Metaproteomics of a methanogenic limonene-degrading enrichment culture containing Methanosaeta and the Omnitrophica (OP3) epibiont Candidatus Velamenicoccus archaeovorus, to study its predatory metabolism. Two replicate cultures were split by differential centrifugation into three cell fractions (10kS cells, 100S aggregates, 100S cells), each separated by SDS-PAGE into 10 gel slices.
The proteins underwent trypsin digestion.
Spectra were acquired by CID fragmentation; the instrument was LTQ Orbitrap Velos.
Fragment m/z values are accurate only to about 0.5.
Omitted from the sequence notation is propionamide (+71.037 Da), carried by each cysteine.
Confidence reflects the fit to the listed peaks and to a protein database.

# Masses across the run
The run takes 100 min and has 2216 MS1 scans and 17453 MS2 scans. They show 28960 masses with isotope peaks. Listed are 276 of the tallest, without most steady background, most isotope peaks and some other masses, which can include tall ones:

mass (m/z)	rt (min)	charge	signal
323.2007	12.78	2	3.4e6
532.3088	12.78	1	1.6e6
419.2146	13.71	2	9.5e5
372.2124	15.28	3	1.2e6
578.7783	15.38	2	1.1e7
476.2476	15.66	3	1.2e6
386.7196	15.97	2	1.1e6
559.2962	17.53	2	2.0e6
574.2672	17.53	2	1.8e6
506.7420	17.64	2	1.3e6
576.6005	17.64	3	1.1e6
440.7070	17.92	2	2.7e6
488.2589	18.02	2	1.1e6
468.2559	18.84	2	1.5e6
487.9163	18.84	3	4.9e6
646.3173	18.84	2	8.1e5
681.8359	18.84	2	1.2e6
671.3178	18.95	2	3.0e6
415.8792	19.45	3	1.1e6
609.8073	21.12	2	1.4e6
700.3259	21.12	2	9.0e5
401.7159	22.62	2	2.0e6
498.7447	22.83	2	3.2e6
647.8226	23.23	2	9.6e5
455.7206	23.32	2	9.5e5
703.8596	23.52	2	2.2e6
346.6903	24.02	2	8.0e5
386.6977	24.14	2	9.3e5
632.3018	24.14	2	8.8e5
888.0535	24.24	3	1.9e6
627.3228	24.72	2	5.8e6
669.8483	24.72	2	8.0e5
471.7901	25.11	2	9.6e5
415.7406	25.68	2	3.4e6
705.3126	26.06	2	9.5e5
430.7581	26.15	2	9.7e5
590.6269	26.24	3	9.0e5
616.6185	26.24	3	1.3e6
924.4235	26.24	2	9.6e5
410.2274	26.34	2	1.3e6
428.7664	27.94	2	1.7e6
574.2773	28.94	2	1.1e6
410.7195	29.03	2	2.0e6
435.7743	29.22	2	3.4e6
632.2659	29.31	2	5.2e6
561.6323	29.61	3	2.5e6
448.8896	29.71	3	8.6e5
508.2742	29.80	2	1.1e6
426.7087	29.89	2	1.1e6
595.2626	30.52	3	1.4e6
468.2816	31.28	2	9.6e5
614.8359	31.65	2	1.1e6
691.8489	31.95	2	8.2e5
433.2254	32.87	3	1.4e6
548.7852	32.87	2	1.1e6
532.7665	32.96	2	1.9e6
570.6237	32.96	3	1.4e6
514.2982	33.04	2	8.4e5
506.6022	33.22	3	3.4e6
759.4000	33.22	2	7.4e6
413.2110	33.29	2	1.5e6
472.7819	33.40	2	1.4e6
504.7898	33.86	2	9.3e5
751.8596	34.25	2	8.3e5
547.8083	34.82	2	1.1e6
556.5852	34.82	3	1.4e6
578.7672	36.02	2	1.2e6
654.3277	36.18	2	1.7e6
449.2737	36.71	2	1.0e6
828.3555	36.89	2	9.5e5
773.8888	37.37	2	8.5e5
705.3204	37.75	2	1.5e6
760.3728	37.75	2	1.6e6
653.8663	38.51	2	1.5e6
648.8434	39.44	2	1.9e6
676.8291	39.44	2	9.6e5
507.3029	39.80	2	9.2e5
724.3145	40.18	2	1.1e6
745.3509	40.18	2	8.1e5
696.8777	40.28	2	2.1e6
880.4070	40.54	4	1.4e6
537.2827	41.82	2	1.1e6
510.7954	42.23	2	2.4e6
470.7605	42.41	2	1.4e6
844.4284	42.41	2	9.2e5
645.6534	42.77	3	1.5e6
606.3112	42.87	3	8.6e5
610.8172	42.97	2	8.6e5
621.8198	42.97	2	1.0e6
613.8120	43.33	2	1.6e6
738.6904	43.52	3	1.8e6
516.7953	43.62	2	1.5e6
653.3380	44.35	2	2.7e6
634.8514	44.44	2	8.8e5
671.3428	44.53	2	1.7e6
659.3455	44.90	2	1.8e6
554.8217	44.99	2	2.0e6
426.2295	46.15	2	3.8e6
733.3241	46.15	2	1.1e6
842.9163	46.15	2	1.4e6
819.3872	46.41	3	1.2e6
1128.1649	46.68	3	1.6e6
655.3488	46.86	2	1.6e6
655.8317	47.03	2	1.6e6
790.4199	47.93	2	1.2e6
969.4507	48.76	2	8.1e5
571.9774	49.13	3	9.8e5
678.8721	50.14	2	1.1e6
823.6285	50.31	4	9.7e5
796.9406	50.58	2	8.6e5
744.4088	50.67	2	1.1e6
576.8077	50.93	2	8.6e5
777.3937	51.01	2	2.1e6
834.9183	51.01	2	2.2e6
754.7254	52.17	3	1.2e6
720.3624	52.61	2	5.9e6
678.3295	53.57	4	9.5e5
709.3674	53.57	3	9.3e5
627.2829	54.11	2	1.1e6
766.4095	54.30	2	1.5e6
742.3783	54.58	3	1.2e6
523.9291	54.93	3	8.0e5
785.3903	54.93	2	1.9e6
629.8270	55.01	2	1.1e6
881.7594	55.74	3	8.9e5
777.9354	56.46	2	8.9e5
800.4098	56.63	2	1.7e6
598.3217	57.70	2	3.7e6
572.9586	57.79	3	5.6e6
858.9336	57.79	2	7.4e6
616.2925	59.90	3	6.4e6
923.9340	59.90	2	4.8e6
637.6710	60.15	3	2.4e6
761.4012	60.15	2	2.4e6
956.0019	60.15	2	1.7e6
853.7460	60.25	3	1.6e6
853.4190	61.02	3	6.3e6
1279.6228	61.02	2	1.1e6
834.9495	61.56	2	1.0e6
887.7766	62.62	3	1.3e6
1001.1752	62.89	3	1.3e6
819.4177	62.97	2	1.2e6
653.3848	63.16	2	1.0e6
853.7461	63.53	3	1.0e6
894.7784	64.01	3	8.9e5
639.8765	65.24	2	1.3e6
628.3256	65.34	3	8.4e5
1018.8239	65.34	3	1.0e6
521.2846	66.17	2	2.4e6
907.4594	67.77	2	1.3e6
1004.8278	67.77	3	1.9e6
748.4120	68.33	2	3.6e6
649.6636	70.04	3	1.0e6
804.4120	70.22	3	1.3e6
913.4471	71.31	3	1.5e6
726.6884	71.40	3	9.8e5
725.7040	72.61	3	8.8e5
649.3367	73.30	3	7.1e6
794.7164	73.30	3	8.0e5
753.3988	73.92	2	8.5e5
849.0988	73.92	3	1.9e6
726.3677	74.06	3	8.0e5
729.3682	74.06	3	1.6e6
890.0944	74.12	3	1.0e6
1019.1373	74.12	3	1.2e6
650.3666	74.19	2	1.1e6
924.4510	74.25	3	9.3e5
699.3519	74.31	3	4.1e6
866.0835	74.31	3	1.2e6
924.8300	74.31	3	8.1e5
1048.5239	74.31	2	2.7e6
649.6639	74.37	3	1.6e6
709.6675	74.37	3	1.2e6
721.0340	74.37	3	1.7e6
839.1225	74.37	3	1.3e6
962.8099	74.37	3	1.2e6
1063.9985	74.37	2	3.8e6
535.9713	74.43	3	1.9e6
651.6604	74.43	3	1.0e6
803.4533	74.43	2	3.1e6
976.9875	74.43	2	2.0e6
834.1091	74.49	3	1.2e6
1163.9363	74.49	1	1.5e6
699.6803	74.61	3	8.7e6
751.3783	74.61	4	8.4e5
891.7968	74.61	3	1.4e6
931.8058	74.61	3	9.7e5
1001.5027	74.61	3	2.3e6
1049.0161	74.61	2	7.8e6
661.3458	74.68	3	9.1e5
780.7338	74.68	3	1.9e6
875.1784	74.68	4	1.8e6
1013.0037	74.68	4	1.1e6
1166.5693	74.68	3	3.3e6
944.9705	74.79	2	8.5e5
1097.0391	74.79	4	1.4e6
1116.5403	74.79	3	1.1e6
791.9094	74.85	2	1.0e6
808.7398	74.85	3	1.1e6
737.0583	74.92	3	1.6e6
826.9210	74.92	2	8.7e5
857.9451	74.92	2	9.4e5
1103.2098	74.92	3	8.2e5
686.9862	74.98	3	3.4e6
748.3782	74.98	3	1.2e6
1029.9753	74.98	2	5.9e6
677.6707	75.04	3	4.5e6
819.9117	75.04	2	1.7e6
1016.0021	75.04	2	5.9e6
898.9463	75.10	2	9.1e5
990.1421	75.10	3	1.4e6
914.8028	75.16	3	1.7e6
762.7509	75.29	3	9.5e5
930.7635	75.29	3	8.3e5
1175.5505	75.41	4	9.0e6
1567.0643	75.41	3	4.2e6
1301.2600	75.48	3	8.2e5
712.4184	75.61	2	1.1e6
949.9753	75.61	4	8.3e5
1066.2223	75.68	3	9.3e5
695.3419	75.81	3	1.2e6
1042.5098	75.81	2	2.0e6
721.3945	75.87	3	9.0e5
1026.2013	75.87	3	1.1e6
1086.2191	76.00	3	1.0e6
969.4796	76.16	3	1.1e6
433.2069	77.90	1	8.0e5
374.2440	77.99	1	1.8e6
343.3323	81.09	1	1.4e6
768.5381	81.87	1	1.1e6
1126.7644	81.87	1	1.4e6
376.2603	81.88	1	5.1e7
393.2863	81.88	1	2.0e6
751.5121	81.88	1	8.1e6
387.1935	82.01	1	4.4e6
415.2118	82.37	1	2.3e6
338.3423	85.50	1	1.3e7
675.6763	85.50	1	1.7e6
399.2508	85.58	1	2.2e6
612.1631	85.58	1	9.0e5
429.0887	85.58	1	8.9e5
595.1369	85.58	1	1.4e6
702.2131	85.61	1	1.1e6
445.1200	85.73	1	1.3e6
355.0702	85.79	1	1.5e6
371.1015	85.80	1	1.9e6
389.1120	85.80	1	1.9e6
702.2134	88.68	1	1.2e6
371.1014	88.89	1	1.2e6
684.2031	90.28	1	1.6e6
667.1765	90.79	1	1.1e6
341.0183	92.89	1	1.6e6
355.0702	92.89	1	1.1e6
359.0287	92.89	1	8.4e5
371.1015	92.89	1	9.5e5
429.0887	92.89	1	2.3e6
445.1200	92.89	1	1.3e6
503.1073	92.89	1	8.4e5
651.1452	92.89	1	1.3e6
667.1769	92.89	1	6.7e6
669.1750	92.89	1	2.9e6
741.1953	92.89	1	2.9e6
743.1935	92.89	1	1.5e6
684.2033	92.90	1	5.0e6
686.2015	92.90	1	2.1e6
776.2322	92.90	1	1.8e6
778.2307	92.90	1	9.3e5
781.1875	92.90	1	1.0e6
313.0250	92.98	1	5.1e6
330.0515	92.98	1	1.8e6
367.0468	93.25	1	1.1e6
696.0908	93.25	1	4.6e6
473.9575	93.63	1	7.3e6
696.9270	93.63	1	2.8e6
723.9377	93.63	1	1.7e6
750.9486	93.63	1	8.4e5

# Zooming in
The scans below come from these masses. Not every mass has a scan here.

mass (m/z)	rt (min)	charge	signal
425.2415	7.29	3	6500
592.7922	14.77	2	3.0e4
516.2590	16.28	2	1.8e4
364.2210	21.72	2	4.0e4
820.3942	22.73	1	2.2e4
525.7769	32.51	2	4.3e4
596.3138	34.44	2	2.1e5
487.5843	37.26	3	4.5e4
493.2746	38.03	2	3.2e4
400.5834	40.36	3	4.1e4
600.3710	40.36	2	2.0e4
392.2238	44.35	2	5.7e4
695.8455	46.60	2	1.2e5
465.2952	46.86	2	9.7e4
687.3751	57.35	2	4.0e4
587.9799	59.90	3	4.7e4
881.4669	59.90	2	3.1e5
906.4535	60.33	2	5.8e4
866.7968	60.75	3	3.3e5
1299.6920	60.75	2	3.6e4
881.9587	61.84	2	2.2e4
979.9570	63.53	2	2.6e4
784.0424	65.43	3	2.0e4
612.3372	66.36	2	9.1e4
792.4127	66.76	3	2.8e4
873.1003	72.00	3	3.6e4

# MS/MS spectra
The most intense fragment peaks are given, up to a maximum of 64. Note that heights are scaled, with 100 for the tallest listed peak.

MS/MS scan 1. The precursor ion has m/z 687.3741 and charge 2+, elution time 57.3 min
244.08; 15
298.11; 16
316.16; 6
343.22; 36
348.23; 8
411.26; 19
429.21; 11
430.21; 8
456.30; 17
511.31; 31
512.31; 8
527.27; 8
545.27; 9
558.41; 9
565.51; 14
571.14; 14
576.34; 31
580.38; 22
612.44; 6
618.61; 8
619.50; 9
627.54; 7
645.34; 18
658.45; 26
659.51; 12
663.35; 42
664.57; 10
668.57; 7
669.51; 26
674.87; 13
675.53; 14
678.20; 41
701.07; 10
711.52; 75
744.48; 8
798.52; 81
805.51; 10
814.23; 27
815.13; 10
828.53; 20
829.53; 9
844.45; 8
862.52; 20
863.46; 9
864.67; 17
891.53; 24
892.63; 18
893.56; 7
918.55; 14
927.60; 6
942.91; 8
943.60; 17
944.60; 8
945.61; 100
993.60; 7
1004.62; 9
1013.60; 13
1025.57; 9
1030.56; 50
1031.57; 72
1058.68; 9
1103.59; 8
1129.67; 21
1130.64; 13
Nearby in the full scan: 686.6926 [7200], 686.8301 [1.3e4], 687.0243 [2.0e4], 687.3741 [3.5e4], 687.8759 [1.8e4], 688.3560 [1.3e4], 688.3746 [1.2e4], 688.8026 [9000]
Match: DVTLFSPSALPAR
Assignment confidence: firm, 99%
Lower-ranked matches: none found
Fragment annotation:
343.22,y3
456.30,y4
527.27,y5
711.52,y7
798.52,y8
945.61,y9
1058.68,y10
580.38,y11++
316.16,b3
429.21,b4
576.34,b5
663.35,b6
918.55,b9
1031.57,b10
927.60,y9-H2O
298.11,b3-H2O
411.26,b4-H2O
558.41,b5-H2O
645.34,b6-H2O
1013.60,b10-H2O
678.20,precursor-H2O++

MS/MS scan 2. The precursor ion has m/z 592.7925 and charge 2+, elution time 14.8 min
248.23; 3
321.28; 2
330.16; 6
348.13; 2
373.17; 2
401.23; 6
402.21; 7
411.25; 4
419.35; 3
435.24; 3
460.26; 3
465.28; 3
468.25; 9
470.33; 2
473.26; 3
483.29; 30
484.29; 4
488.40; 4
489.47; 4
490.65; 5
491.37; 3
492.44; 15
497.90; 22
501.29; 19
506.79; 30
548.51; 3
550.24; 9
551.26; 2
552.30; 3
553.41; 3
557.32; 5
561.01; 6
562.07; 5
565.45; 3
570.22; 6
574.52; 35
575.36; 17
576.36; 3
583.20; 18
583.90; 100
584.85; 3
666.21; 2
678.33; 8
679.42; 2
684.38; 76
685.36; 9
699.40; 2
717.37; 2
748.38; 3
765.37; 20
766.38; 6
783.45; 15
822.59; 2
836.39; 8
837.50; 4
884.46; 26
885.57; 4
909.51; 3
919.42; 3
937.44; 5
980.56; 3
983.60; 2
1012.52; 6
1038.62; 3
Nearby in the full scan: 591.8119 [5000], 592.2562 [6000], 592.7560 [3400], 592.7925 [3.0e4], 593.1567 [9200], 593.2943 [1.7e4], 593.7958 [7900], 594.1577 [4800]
Match: ATQTVSEGYTK
Assignment confidence: firm, 99%
Lower-ranked matches: none found
Fragment annotation:
248.23,y2
411.25,y3
468.25,y4
684.38,y6
783.45,y7
884.46,y8
1012.52,y9
506.79,y9++
557.32,y10++
402.21,b4
501.29,b5
717.37,b7
937.44,b9
1038.62,b10
765.37,y7-H2O
497.90,y9-H2O++
483.29,b5-H2O
570.22,b6-H2O
699.40,b7-H2O
919.42,b9-H2O
473.26,a5
583.90,precursor-H2O++
685.36,y6 M+1
885.57,y8 M+1

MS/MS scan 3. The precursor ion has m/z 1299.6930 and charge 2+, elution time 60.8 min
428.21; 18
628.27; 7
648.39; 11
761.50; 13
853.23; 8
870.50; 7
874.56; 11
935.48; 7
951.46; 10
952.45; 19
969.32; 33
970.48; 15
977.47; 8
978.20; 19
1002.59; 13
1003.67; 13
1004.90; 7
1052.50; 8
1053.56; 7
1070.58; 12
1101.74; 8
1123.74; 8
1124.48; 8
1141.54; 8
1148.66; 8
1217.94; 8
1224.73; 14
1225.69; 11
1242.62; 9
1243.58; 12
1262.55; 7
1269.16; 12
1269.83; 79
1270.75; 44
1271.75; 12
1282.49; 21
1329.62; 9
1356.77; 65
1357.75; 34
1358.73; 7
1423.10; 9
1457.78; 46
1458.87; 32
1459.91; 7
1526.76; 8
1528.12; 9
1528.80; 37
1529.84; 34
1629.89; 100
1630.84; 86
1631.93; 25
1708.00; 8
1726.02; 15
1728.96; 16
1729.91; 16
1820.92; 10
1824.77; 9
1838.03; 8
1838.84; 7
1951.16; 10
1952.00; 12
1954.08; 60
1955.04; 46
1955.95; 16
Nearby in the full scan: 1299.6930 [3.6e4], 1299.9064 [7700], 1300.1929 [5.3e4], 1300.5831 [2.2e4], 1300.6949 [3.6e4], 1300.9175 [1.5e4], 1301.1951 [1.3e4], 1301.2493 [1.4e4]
Match: ITDNSNPQVTATSPAVQILGYPAIK
Assignment confidence: firm, 99%
Lower-ranked matches: none found
Fragment annotation:
428.21,y4
648.39,y6
761.50,y7
874.56,y8
1002.59,y9
1101.74,y10
1269.83,y12
1356.77,y13
1457.78,y14
1528.80,y15
1629.89,y16
1728.96,y17
1954.08,y19
977.47,y19++
1243.58,y24++
870.50,b8
969.32,b9
1070.58,b10
1141.54,b11
1242.62,b12
1329.62,b13
1838.03,b18
628.27,b6-NH3
853.23,b8-NH3
951.46,b9-H2O
952.45,b9-NH3
1052.50,b10-H2O
1124.48,b11-NH3
1820.92,b18-NH3
970.48,b9 M+1
1270.75,y12 M+1
1357.75,y13 M+1
1458.87,y14 M+1
1529.84,y15 M+1
1630.84,y16 M+1
1729.91,y17 M+1
1838.84,b18 M+1
1955.04,y19 M+1

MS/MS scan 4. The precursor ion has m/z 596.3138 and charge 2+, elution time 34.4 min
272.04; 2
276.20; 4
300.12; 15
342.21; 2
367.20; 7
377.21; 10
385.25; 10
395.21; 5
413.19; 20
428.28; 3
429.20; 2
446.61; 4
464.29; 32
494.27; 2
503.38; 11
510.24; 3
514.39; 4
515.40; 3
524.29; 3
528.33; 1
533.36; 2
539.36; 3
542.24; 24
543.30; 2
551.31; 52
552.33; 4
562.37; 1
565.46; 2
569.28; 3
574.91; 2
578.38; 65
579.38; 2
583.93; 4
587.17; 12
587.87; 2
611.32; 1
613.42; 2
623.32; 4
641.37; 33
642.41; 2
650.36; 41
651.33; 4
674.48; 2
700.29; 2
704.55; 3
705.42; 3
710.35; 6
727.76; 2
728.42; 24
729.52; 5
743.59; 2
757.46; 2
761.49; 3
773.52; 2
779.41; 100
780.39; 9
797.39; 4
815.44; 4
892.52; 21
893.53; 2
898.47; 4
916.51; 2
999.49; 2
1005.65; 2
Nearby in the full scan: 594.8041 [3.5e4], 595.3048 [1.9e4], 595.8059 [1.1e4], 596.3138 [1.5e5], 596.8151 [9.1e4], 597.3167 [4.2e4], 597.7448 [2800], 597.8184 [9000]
Match: ADLIEVSSTTR
Assignment confidence: firm, 99%
Lower-ranked matches: none found
Fragment annotation:
276.20,y2
377.21,y3
464.29,y4
551.31,y5
650.36,y6
779.41,y7
892.52,y8
503.38,y9++
300.12,b3
413.19,b4
542.24,b5
641.37,b6
728.42,b7
815.44,b8
916.51,b9
761.49,y7-H2O
395.21,b4-H2O
524.29,b5-H2O
623.32,b6-H2O
710.35,b7-H2O
797.39,b8-H2O
898.47,b9-H2O
999.49,b10-H2O
385.25,a4
613.42,a6
587.17,precursor-H2O++
543.30,b5 M+1
552.33,y5 M+1
642.41,b6 M+1
651.33,y6 M+1
729.52,b7 M+1
780.39,y7 M+1
893.53,y8 M+1

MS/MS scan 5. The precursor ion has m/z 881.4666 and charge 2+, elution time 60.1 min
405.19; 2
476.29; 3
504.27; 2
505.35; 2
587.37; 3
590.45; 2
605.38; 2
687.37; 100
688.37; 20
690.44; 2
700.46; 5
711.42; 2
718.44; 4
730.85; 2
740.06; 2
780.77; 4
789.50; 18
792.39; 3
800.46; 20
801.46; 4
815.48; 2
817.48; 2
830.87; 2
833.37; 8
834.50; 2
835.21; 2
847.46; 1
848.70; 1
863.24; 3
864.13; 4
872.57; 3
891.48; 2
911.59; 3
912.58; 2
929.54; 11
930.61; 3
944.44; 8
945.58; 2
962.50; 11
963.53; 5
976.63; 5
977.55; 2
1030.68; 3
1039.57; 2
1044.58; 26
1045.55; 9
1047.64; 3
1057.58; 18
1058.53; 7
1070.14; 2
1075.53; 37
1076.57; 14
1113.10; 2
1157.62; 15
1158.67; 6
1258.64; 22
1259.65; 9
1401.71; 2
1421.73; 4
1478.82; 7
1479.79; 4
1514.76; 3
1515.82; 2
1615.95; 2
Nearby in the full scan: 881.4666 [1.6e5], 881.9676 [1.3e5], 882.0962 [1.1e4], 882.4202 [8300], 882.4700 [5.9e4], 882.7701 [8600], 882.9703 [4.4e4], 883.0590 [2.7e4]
Match: LAVGYTLDEIPNDITK
Assignment confidence: firm, 99%
Lower-ranked matches: none found
Fragment annotation:
687.37,y6
800.46,y7
929.54,y8
1044.58,y9
1157.62,y10
1258.64,y11
1421.73,y12
1478.82,y13
789.50,y14++
504.27,b5
605.38,b6
718.44,b7
833.37,b8
962.50,b9
1075.53,b10
1401.71,b13
1514.76,b14
911.59,y8-H2O
730.85,y13-H2O++
587.37,b6-H2O
700.46,b7-H2O
815.48,b8-H2O
944.44,b9-H2O
1057.58,b10-H2O
1047.64,a10
872.57,precursor-H2O++
688.37,y6 M+1
801.46,y7 M+1
834.50,b8 M+1
912.58,y8-H2O M+1
930.61,y8 M+1
945.58,b9-H2O M+1
963.53,b9 M+1
1045.55,y9 M+1
1058.53,b10-H2O M+1
1076.57,b10 M+1
1158.67,y10 M+1
1259.65,y11 M+1
1479.79,y13 M+1
1515.82,b14 M+1

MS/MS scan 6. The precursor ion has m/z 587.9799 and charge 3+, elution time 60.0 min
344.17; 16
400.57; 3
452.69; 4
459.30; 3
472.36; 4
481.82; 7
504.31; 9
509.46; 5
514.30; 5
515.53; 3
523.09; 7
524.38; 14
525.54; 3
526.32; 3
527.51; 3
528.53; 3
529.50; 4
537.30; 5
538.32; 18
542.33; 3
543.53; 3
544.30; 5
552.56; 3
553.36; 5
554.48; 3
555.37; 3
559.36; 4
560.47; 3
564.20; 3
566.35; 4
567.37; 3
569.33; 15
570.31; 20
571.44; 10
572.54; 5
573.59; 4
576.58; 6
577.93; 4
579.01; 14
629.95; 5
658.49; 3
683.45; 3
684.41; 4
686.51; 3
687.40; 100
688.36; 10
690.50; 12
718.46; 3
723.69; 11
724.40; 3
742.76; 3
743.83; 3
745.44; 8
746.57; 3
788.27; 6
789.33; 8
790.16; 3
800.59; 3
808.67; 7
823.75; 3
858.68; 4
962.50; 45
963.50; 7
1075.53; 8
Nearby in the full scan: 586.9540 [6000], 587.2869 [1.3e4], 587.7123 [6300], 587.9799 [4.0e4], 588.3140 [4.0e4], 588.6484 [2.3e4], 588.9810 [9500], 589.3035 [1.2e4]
Same neutral mass as scan 5, at another charge and at about the same time. The peaks in common include scan 5's b5, b7, b9, b10, y6 and y7.
Match: LAVGYTLDEIPNDITK
Assignment confidence: good, 90%
Lower-ranked matches: none found
Fragment annotation:
687.40,y6
800.59,y7
629.95,y11++
504.31,b5
718.46,b7
962.50,b9
1075.53,b10
538.32,b10++
570.31,y10-H2O++
690.50,a7
344.17,y6++ or y3-NH3
688.36,y6 M+1
963.50,b9 M+1

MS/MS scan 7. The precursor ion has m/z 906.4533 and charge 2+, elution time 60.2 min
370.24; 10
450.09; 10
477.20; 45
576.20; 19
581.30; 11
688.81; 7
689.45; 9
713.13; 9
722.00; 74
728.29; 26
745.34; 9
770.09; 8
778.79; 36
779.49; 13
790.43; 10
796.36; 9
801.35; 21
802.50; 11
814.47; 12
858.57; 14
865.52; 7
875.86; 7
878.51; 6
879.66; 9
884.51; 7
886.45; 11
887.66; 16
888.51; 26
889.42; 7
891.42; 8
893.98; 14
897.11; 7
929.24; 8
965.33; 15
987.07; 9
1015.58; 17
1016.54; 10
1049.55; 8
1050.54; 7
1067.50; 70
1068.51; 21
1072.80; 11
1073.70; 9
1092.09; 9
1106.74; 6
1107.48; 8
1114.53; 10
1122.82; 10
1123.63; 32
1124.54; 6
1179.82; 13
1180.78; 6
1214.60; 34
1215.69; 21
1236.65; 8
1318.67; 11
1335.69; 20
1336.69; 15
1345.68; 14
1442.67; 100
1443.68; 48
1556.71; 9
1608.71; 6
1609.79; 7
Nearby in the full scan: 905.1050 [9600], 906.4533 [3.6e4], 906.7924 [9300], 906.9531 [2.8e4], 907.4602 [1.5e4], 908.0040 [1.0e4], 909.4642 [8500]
Match: ALANPMFYNTLVSADGK
Assignment confidence: firm, 99%
Lower-ranked matches: none found
Fragment annotation:
477.20,y5
576.20,y6
689.45,y7
790.43,y8
1067.50,y10
1214.60,y11
1345.68,y12
1442.67,y13
722.00,y13++
1556.71,y14
778.79,y14++
814.47,y15++
370.24,b4
745.34,b7
1123.63,b10
1236.65,b11
1335.69,b12
1608.71,b15
886.45,y9-H2O
1049.55,y10-H2O
450.09,b5-NH3
581.30,b6-NH3
728.29,b7-NH3
891.42,b8-NH3
1318.67,b12-NH3
1068.51,y10 M+1
1124.54,b10 M+1
1215.69,y11 M+1
1336.69,b12 M+1
1443.68,y13 M+1

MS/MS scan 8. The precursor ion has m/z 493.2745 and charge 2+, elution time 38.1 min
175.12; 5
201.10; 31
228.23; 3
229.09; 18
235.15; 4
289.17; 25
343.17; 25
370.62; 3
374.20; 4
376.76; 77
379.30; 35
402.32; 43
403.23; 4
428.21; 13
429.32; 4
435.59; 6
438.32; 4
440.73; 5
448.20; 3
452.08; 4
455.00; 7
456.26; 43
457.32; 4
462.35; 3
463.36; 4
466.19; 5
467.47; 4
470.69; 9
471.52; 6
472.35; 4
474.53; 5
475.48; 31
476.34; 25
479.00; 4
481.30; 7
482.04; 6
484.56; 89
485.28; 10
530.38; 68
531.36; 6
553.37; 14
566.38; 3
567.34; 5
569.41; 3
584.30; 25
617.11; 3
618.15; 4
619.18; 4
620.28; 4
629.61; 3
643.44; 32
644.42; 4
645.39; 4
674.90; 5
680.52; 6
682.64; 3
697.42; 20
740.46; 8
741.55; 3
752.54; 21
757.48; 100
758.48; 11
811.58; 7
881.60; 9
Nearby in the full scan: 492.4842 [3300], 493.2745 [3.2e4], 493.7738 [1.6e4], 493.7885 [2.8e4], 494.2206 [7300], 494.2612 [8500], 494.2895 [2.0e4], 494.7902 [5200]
Match: DINLQINR
Assignment confidence: firm, 99%
Lower-ranked matches: none found
Fragment annotation:
175.12,y1
289.17,y2
402.32,y3
530.38,y4
643.44,y5
757.48,y6
379.30,y6++
229.09,b2
343.17,b3
456.26,b4
584.30,b5
697.42,b6
811.58,b7
740.46,y6-NH3
438.32,b4-H2O
566.38,b5-H2O
567.34,b5-NH3
201.10,a2
484.56,precursor-H2O++
403.23,y3 M+1
457.32,b4 M+1
531.36,y4 M+1
644.42,y5 M+1
741.55,y6-NH3 M+1
758.48,y6 M+1

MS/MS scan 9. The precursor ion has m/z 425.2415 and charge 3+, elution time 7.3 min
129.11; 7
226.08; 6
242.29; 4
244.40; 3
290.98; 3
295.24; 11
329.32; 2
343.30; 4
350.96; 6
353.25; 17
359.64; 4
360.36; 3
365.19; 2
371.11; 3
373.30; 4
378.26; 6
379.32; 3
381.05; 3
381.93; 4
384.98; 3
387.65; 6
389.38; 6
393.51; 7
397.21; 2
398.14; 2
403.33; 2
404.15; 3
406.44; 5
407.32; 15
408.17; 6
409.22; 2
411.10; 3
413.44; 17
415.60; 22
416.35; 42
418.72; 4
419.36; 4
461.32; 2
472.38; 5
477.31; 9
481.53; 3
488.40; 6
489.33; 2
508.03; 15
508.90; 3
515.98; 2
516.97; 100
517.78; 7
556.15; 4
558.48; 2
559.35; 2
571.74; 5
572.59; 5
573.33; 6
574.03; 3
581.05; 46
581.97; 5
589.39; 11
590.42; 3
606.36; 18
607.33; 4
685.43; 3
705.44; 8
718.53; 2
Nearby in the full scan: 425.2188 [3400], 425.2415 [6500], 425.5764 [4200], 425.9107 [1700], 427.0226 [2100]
Match: IKANEETVNKK
Assignment confidence: firm, 99%
Lower-ranked matches: none found
Fragment annotation:
389.38,y3
488.40,y4
589.39,y5
718.53,y6
516.97,y9++
581.05,y10++
242.29,b2
685.43,b6
508.03,y9-H2O++
295.24,y5++ or b3-H2O
415.60,y7-H2O++ or y7-NH3++
489.33,y4 M+1
590.42,y5 M+1

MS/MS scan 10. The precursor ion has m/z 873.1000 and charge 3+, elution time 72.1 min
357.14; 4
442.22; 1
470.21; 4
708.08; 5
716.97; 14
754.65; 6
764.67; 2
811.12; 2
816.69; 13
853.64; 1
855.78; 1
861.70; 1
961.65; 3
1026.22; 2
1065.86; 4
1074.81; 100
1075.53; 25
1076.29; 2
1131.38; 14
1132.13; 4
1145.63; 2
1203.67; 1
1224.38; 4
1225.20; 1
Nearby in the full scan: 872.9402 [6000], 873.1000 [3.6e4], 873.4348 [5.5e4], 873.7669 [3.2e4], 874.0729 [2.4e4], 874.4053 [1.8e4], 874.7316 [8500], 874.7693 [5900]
Match: GIWLPECGYLPGDDDILKEN[Deamidated]GIK
Assignment confidence: fair, 75%
Lower-ranked matches: another sequence or form - speculative, 25%
Fragment annotation:
1145.63,y10
708.08,y13++
961.65,y17++
1074.81,y19++
716.97,y19+++
1131.38,y20++
754.65,y20+++
1224.38,y21++
816.69,y21+++
357.14,b3
470.21,b4
1203.67,b10

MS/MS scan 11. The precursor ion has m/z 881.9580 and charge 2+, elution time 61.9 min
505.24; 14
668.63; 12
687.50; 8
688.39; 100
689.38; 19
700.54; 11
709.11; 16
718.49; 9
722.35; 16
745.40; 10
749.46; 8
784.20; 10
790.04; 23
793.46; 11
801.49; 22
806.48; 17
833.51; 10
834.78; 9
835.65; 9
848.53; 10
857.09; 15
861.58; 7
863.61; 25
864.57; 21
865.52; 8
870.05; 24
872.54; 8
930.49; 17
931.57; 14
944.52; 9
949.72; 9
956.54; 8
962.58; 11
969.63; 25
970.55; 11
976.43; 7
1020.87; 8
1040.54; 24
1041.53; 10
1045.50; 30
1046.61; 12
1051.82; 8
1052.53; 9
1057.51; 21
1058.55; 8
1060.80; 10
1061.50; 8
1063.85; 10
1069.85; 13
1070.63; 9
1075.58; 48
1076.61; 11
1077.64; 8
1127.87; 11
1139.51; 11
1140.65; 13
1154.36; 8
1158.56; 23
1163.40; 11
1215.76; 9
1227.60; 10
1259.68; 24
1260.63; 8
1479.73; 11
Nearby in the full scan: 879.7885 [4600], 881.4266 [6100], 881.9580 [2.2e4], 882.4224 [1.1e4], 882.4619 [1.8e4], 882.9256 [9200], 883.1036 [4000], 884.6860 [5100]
Against scan 5, the neutral mass is about 0.98 Da heavier. The peaks in common include that scan's b7, b8, b9 and b10.
Match: LAVGYTLDEIPN[Deamidated]DITK
Assignment confidence: good, 90%
Lower-ranked matches: none found
Fragment annotation:
688.39,y6
801.49,y7
930.49,y8
1045.50,y9
1158.56,y10
1259.68,y11
1479.73,y13
790.04,y14++
718.49,b7
833.51,b8
962.58,b9
1075.58,b10
944.52,b9-H2O
1057.51,b10-H2O
689.38,y6 M+1
1046.61,y9 M+1
1058.55,b10-H2O M+1
1076.61,b10 M+1
1260.63,y11 M+1

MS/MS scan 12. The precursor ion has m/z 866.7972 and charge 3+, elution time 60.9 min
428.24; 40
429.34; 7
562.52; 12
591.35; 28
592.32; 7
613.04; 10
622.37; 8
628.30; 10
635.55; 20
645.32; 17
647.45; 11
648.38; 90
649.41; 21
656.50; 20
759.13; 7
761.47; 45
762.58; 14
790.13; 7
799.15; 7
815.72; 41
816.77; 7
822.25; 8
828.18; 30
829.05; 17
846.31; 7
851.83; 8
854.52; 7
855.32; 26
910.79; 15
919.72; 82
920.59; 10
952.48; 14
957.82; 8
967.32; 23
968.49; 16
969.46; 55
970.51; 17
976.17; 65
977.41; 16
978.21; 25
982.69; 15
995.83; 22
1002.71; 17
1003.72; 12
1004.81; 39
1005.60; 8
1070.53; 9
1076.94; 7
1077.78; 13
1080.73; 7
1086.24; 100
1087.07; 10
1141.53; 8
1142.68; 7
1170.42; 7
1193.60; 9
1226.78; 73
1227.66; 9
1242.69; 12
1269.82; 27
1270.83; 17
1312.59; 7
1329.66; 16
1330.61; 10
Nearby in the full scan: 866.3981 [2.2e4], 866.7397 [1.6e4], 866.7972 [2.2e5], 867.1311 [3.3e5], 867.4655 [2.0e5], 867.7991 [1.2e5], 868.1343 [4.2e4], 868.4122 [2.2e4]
The same neutral mass as scan 3, at another charge and at about the same time. Shared peaks include that scan's b11, b12, b13, y4, y6, y7, y9 and y12.
Match: ITDNSNPQVTATSPAVQILGYPAIK
Assignment confidence: firm, 99%
Lower-ranked matches: none found
Fragment annotation:
428.24,y4
591.35,y5
648.38,y6
761.47,y7
1002.71,y9
1269.82,y12
635.55,y12++
815.72,y16++
645.32,b6
969.46,b9
1070.53,b10
1141.53,b11
1242.69,b12
1329.66,b13
799.15,b16++
919.72,b18++
976.17,b19++
1004.81,b20++
1086.24,b21++
1226.78,b24++
628.30,b6-NH3
952.48,b9-NH3
613.04,b12-H2O++
1312.59,b13-NH3
656.50,b13-H2O++
790.13,b16-H2O++
429.34,y4 M+1
592.32,y5 M+1
649.41,y6 M+1
762.58,y7 M+1
970.51,b9 M+1
1003.72,y9 M+1
1270.83,y12 M+1
1330.61,b13 M+1

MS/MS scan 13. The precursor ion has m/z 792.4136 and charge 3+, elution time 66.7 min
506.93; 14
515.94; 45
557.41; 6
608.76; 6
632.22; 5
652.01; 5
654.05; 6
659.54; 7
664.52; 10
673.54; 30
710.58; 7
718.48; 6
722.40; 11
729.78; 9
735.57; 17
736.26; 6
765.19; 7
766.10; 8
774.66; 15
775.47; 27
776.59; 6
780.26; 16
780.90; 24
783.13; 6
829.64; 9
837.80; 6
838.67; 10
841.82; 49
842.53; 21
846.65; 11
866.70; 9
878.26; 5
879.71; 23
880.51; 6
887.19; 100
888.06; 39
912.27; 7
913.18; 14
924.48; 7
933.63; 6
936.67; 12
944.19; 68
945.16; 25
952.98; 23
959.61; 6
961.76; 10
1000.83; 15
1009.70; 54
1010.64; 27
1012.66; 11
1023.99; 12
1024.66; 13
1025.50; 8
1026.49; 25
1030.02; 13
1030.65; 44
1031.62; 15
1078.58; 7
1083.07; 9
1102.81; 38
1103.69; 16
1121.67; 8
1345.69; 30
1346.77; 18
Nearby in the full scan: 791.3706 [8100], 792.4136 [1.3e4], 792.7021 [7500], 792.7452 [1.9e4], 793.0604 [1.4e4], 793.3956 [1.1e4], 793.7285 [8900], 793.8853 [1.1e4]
Match: STFFHLLLADAEPSAGTIQTQK
Assignment confidence: firm, 99%
Lower-ranked matches: none found
Fragment annotation:
718.48,y6
775.47,y7
933.63,y9
729.78,y20+++
959.61,b8
608.76,b11++
829.64,b16++
936.67,b18++
1000.83,b19++
515.94,b9++ or y10++
664.52,b12-H2O++ or y13-H2O++
673.54,y13++ or b12++
1012.66,b9-H2O or y10-H2O
1030.65,y10 or b9
1345.69,y13 or b12
776.59,y7 M+1

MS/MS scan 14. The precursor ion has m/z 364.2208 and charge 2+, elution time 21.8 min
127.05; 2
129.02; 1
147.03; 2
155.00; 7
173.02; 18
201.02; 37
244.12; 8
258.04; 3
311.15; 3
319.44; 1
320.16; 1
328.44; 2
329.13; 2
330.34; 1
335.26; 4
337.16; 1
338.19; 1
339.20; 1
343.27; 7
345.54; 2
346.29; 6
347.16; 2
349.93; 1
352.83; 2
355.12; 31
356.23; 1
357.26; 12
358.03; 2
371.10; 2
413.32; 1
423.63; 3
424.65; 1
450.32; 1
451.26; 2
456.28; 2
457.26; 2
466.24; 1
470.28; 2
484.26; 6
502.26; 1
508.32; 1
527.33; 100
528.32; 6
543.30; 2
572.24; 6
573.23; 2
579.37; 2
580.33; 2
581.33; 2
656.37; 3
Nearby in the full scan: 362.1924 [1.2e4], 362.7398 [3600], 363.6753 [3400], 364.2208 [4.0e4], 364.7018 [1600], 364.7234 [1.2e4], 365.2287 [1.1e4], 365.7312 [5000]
Match: AEGILPK
Assignment confidence: firm, 99%
Lower-ranked matches: none found
Fragment annotation:
244.12,y2
357.26,y3
470.28,y4
527.33,y5
656.37,y6
201.02,b2
258.04,b3
484.26,b5
173.02,a2
355.12,precursor-H2O++
528.32,y5 M+1

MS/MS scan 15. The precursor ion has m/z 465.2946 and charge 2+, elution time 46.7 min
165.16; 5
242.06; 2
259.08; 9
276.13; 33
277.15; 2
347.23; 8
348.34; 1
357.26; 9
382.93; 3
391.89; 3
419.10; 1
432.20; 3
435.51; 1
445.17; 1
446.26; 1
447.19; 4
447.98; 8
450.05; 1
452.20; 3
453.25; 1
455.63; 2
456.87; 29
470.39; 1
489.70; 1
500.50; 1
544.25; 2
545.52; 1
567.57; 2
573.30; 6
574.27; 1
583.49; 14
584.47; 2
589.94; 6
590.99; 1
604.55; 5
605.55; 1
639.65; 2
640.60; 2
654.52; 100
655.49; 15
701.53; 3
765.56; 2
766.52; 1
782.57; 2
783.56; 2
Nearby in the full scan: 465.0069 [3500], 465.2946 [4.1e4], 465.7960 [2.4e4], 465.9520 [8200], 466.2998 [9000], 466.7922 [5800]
Match: FQAILPIK
Assignment confidence: firm, 99%
Lower-ranked matches: none found
Fragment annotation:
357.26,y3
583.49,y5
654.52,y6
391.89,y7++
276.13,b2
347.23,b3
573.30,b5
783.56,b7
259.08,b2-NH3
574.27,b5 M+1
584.47,y5 M+1
655.49,y6 M+1

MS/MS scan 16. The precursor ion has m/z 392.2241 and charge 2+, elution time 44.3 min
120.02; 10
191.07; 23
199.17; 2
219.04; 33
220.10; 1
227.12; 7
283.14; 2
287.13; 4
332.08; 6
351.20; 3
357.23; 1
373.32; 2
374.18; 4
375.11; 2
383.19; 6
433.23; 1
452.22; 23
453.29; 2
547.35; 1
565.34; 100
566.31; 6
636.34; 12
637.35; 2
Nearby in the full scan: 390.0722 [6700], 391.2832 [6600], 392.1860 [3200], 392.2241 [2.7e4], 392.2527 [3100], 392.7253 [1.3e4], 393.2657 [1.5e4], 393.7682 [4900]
Match: FAITFGK
Assignment confidence: firm, 99%
Lower-ranked matches: none found
Fragment annotation:
351.20,y3
452.22,y4
227.12,y4++
565.34,y5
283.14,y5++
636.34,y6
219.04,b2
332.08,b3
433.23,b4
547.35,y5-H2O
191.07,a2
383.19,precursor-H2O++
453.29,y4 M+1
566.31,y5 M+1

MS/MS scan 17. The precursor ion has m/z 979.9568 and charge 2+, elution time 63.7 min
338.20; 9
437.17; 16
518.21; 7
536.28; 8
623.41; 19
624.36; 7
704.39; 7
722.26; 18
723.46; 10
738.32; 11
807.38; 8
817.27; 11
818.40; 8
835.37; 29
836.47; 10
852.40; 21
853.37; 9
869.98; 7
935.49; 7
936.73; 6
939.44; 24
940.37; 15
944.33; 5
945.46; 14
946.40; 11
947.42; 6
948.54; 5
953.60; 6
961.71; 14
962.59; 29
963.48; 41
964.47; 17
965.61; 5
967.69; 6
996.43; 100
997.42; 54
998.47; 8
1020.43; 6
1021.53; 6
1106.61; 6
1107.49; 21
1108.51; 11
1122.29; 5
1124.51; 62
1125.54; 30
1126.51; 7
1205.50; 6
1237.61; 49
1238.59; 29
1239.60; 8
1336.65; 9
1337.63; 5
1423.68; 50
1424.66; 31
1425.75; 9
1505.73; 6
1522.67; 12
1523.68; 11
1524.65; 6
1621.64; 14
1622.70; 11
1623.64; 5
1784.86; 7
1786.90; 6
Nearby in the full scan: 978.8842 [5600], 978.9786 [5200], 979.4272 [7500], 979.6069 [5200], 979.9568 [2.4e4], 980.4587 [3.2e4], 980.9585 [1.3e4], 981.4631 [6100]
Match: GYSEVWLQGSNDWVYR
Assignment confidence: firm, 99%
Lower-ranked matches: none found
Fragment annotation:
338.20,y2
623.41,y4
738.32,y5
852.40,y6
939.44,y7
996.43,y8
1124.51,y9
1237.61,y10
1423.68,y11
869.98,y14++
536.28,b5
722.26,b6
835.37,b7
963.48,b8
1020.43,b9
1107.49,b10
1336.65,b12
1621.64,b14
1784.86,b15
1106.61,y9-H2O
518.21,b5-H2O
704.39,b6-H2O
945.46,b8-H2O
807.38,a7
935.49,a8
437.17,b4 or y3
817.27,b7-H2O or y13-H2O++
1522.67,b13 or y12
624.36,y4 M+1
836.47,b7 M+1
853.37,y6 M+1
940.37,y7 M+1
964.47,b8 M+1
997.42,y8 M+1
1108.51,b10 M+1
1125.54,y9 M+1
1238.59,y10 M+1
1337.63,b12 M+1
1424.66,y11 M+1
1622.70,b14 M+1

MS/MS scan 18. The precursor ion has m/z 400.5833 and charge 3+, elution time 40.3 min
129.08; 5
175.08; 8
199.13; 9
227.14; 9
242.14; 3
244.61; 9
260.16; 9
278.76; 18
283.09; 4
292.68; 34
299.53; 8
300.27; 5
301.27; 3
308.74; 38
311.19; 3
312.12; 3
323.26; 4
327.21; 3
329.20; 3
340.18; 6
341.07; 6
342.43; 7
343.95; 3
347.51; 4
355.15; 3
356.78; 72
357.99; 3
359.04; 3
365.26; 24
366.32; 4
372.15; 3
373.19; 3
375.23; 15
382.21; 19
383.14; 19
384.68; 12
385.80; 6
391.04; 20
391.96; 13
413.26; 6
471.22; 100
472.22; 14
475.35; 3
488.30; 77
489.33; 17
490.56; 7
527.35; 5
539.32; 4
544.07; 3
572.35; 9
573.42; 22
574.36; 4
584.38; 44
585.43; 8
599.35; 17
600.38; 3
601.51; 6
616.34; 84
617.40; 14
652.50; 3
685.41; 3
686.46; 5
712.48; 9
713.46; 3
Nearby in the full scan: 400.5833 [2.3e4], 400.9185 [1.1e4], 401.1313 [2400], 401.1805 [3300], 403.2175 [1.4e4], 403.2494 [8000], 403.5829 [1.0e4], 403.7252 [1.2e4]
Match: KGITAIQLDLK
Assignment confidence: firm, 99%
Lower-ranked matches: none found
Fragment annotation:
260.16,y2
375.23,y3
488.30,y4
244.61,y4++
616.34,y5
308.74,y5++
365.26,y6++
584.38,b6
292.68,b6++
712.48,b7
356.78,b7++
413.26,b8++
129.08,y1-H2O
242.14,y2-H2O
599.35,y5-NH3
382.21,b4-H2O
227.14,b5-H2O++
471.22,b5 or b9++
489.33,y4 M+1
585.43,b6 M+1
600.38,y5-NH3 M+1
617.40,y5 M+1
713.46,b7 M+1

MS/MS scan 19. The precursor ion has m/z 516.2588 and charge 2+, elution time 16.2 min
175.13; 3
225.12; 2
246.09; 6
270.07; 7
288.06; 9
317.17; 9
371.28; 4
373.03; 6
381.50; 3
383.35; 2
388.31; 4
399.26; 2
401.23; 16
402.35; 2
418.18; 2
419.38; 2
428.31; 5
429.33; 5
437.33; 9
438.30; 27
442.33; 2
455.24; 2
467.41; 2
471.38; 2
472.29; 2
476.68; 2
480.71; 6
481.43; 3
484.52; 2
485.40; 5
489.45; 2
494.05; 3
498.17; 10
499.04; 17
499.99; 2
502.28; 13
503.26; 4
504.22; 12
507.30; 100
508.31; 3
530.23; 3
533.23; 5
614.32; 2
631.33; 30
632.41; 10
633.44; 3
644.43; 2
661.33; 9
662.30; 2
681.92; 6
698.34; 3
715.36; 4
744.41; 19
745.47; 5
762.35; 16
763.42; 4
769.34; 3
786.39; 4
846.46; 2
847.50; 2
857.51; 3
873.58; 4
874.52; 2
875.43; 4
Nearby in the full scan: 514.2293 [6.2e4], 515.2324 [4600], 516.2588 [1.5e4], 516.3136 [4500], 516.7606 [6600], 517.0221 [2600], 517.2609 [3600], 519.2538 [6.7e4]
Match: ASEIENAAAR
Assignment confidence: firm, 99%
Lower-ranked matches: none found
Fragment annotation:
175.13,y1
246.09,y2
317.17,y3
388.31,y4
502.28,y5
631.33,y6
744.41,y7
873.58,y8
437.33,y8++
480.71,y9++
288.06,b3
401.23,b4
530.23,b5
644.43,b6
715.36,b7
786.39,b8
857.51,b9
371.28,y4-NH3
270.07,b3-H2O
698.34,b7-NH3
769.34,b8-NH3
507.30,precursor-H2O++
402.35,b4 M+1
503.26,y5 M+1
632.41,y6 M+1
745.47,y7 M+1
874.52,y8 M+1

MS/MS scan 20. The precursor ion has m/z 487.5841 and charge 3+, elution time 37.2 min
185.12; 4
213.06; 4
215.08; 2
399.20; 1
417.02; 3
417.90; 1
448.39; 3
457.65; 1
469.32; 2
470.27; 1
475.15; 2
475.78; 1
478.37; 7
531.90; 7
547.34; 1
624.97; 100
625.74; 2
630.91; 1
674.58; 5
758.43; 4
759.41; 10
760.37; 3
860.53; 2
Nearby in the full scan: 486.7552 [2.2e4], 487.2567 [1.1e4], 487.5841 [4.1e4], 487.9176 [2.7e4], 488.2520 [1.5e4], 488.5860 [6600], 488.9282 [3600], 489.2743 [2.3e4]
Match: IVWIDGSEEEKR
Assignment confidence: good, 90%
Lower-ranked matches: none found
Fragment annotation:
475.15,y8++
531.90,y9++
624.97,y10++
417.02,y10+++
674.58,y11++
213.06,b2
399.20,b3
759.41,y6-H2O
185.12,a2

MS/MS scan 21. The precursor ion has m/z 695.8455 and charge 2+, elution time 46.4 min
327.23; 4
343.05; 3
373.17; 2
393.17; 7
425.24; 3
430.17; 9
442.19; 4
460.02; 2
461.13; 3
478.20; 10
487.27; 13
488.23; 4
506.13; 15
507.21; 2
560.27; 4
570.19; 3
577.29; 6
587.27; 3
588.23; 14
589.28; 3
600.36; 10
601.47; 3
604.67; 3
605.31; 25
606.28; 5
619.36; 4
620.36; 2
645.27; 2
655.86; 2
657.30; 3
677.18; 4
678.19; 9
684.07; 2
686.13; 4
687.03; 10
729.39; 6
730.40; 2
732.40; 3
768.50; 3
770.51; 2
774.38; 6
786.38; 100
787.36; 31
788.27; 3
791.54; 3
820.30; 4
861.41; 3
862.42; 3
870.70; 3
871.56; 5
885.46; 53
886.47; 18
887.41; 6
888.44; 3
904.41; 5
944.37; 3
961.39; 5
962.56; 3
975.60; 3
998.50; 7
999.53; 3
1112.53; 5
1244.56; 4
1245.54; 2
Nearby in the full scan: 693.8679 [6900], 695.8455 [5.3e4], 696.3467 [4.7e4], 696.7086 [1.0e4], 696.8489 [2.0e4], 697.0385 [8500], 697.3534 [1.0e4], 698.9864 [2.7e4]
Match: YDNLVGELGGPEK
Assignment confidence: firm, 99%
Lower-ranked matches: none found
Fragment annotation:
373.17,y3
430.17,y4
487.27,y5
600.36,y6
729.39,y7
786.38,y8
885.46,y9
998.50,y10
1112.53,y11
393.17,b3
506.13,b4
605.31,b5
904.41,b8
961.39,b9
1244.56,b12
587.27,b5-H2O
588.23,b5-NH3
645.27,b6-NH3
774.38,b7-NH3
944.37,b9-NH3
478.20,a4
577.29,a5
687.03,precursor-H2O++
507.21,b4 M+1
589.28,b5-NH3 M+1
601.47,y6 M+1
606.28,b5 M+1
730.40,y7 M+1
787.36,y8 M+1
886.47,y9 M+1
962.56,b9 M+1
999.53,y10 M+1
1245.54,b12 M+1

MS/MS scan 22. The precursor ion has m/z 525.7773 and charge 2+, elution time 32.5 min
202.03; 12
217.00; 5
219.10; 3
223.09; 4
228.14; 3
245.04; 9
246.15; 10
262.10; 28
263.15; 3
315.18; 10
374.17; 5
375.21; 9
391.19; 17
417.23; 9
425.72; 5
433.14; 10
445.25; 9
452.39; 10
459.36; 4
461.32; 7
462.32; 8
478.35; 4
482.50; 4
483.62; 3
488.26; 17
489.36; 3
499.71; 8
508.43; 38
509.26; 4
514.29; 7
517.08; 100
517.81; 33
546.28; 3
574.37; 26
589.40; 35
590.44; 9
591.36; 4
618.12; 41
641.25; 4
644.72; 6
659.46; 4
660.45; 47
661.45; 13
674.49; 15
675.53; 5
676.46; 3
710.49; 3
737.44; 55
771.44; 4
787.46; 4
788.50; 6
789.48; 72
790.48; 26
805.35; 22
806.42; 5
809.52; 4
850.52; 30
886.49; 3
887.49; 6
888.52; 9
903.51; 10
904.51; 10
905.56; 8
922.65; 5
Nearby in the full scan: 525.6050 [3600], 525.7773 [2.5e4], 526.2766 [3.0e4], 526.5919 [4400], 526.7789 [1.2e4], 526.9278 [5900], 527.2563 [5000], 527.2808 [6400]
Match: FNEATLEVK
Assignment confidence: firm, 99%
Lower-ranked matches: none found
Fragment annotation:
246.15,y2
375.21,y3
488.26,y4
589.40,y5
660.45,y6
789.48,y7
903.51,y8
452.39,y8++
262.10,b2
391.19,b3
462.32,b4
805.35,b7
904.51,b8
228.14,y2-H2O
771.44,y7-H2O
245.04,b2-NH3
374.17,b3-NH3
445.25,b4-NH3
546.28,b5-NH3
787.46,b7-H2O
887.49,b8-NH3
517.08,precursor-H2O++
489.36,y4 M+1
590.44,y5 M+1
661.45,y6 M+1
790.48,y7 M+1
806.42,b7 M+1

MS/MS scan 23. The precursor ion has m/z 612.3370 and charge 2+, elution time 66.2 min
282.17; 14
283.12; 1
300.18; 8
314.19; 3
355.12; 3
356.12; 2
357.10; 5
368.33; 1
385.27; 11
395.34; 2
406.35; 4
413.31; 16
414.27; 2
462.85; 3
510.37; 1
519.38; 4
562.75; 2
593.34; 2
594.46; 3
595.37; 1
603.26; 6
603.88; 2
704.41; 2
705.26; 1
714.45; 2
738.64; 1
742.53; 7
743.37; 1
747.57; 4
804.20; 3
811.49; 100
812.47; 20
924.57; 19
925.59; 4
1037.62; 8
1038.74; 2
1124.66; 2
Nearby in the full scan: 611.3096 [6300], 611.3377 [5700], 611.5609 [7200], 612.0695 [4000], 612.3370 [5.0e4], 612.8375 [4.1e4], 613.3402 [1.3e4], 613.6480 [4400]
Match: VSILPSFFGEK
Assignment confidence: firm, 99%
Lower-ranked matches: none found
Fragment annotation:
314.19,y5++
811.49,y7
406.35,y7++
924.57,y8
462.85,y8++
1037.62,y9
519.38,y9++
300.18,b3
413.31,b4
510.37,b5
282.17,b3-H2O
395.34,b4-H2O
385.27,a4
603.26,precursor-H2O++
414.27,b4 M+1
812.47,y7 M+1
925.59,y8 M+1
1038.74,y9 M+1

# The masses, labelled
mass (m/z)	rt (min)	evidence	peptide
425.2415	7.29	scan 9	IKANEETVNKK
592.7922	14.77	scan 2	ATQTVSEGYTK
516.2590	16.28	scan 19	ASEIENAAAR
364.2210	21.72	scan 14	AEGILPK
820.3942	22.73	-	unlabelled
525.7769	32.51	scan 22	FNEATLEVK
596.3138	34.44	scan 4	ADLIEVSSTTR
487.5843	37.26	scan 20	IVWIDGSEEEKR
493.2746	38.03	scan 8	DINLQINR
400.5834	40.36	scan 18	KGITAIQLDLK
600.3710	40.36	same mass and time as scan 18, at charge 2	KGITAIQLDLK
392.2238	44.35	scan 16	FAITFGK
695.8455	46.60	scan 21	YDNLVGELGGPEK
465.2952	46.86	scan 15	FQAILPIK
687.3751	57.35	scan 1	DVTLFSPSALPAR
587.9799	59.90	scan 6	LAVGYTLDEIPNDITK
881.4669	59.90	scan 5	LAVGYTLDEIPNDITK
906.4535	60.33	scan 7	ALANPMFYNTLVSADGK
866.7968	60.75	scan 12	ITDNSNPQVTATSPAVQILGYPAIK
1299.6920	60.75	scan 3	ITDNSNPQVTATSPAVQILGYPAIK
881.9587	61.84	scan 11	LAVGYTLDEIPN[Deamidated]DITK
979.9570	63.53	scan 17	GYSEVWLQGSNDWVYR
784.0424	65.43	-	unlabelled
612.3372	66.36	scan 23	VSILPSFFGEK
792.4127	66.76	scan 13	STFFHLLLADAEPSAGTIQTQK
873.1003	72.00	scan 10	GIWLPECGYLPGDDDILKEN[Deamidated]GIK (uncertain)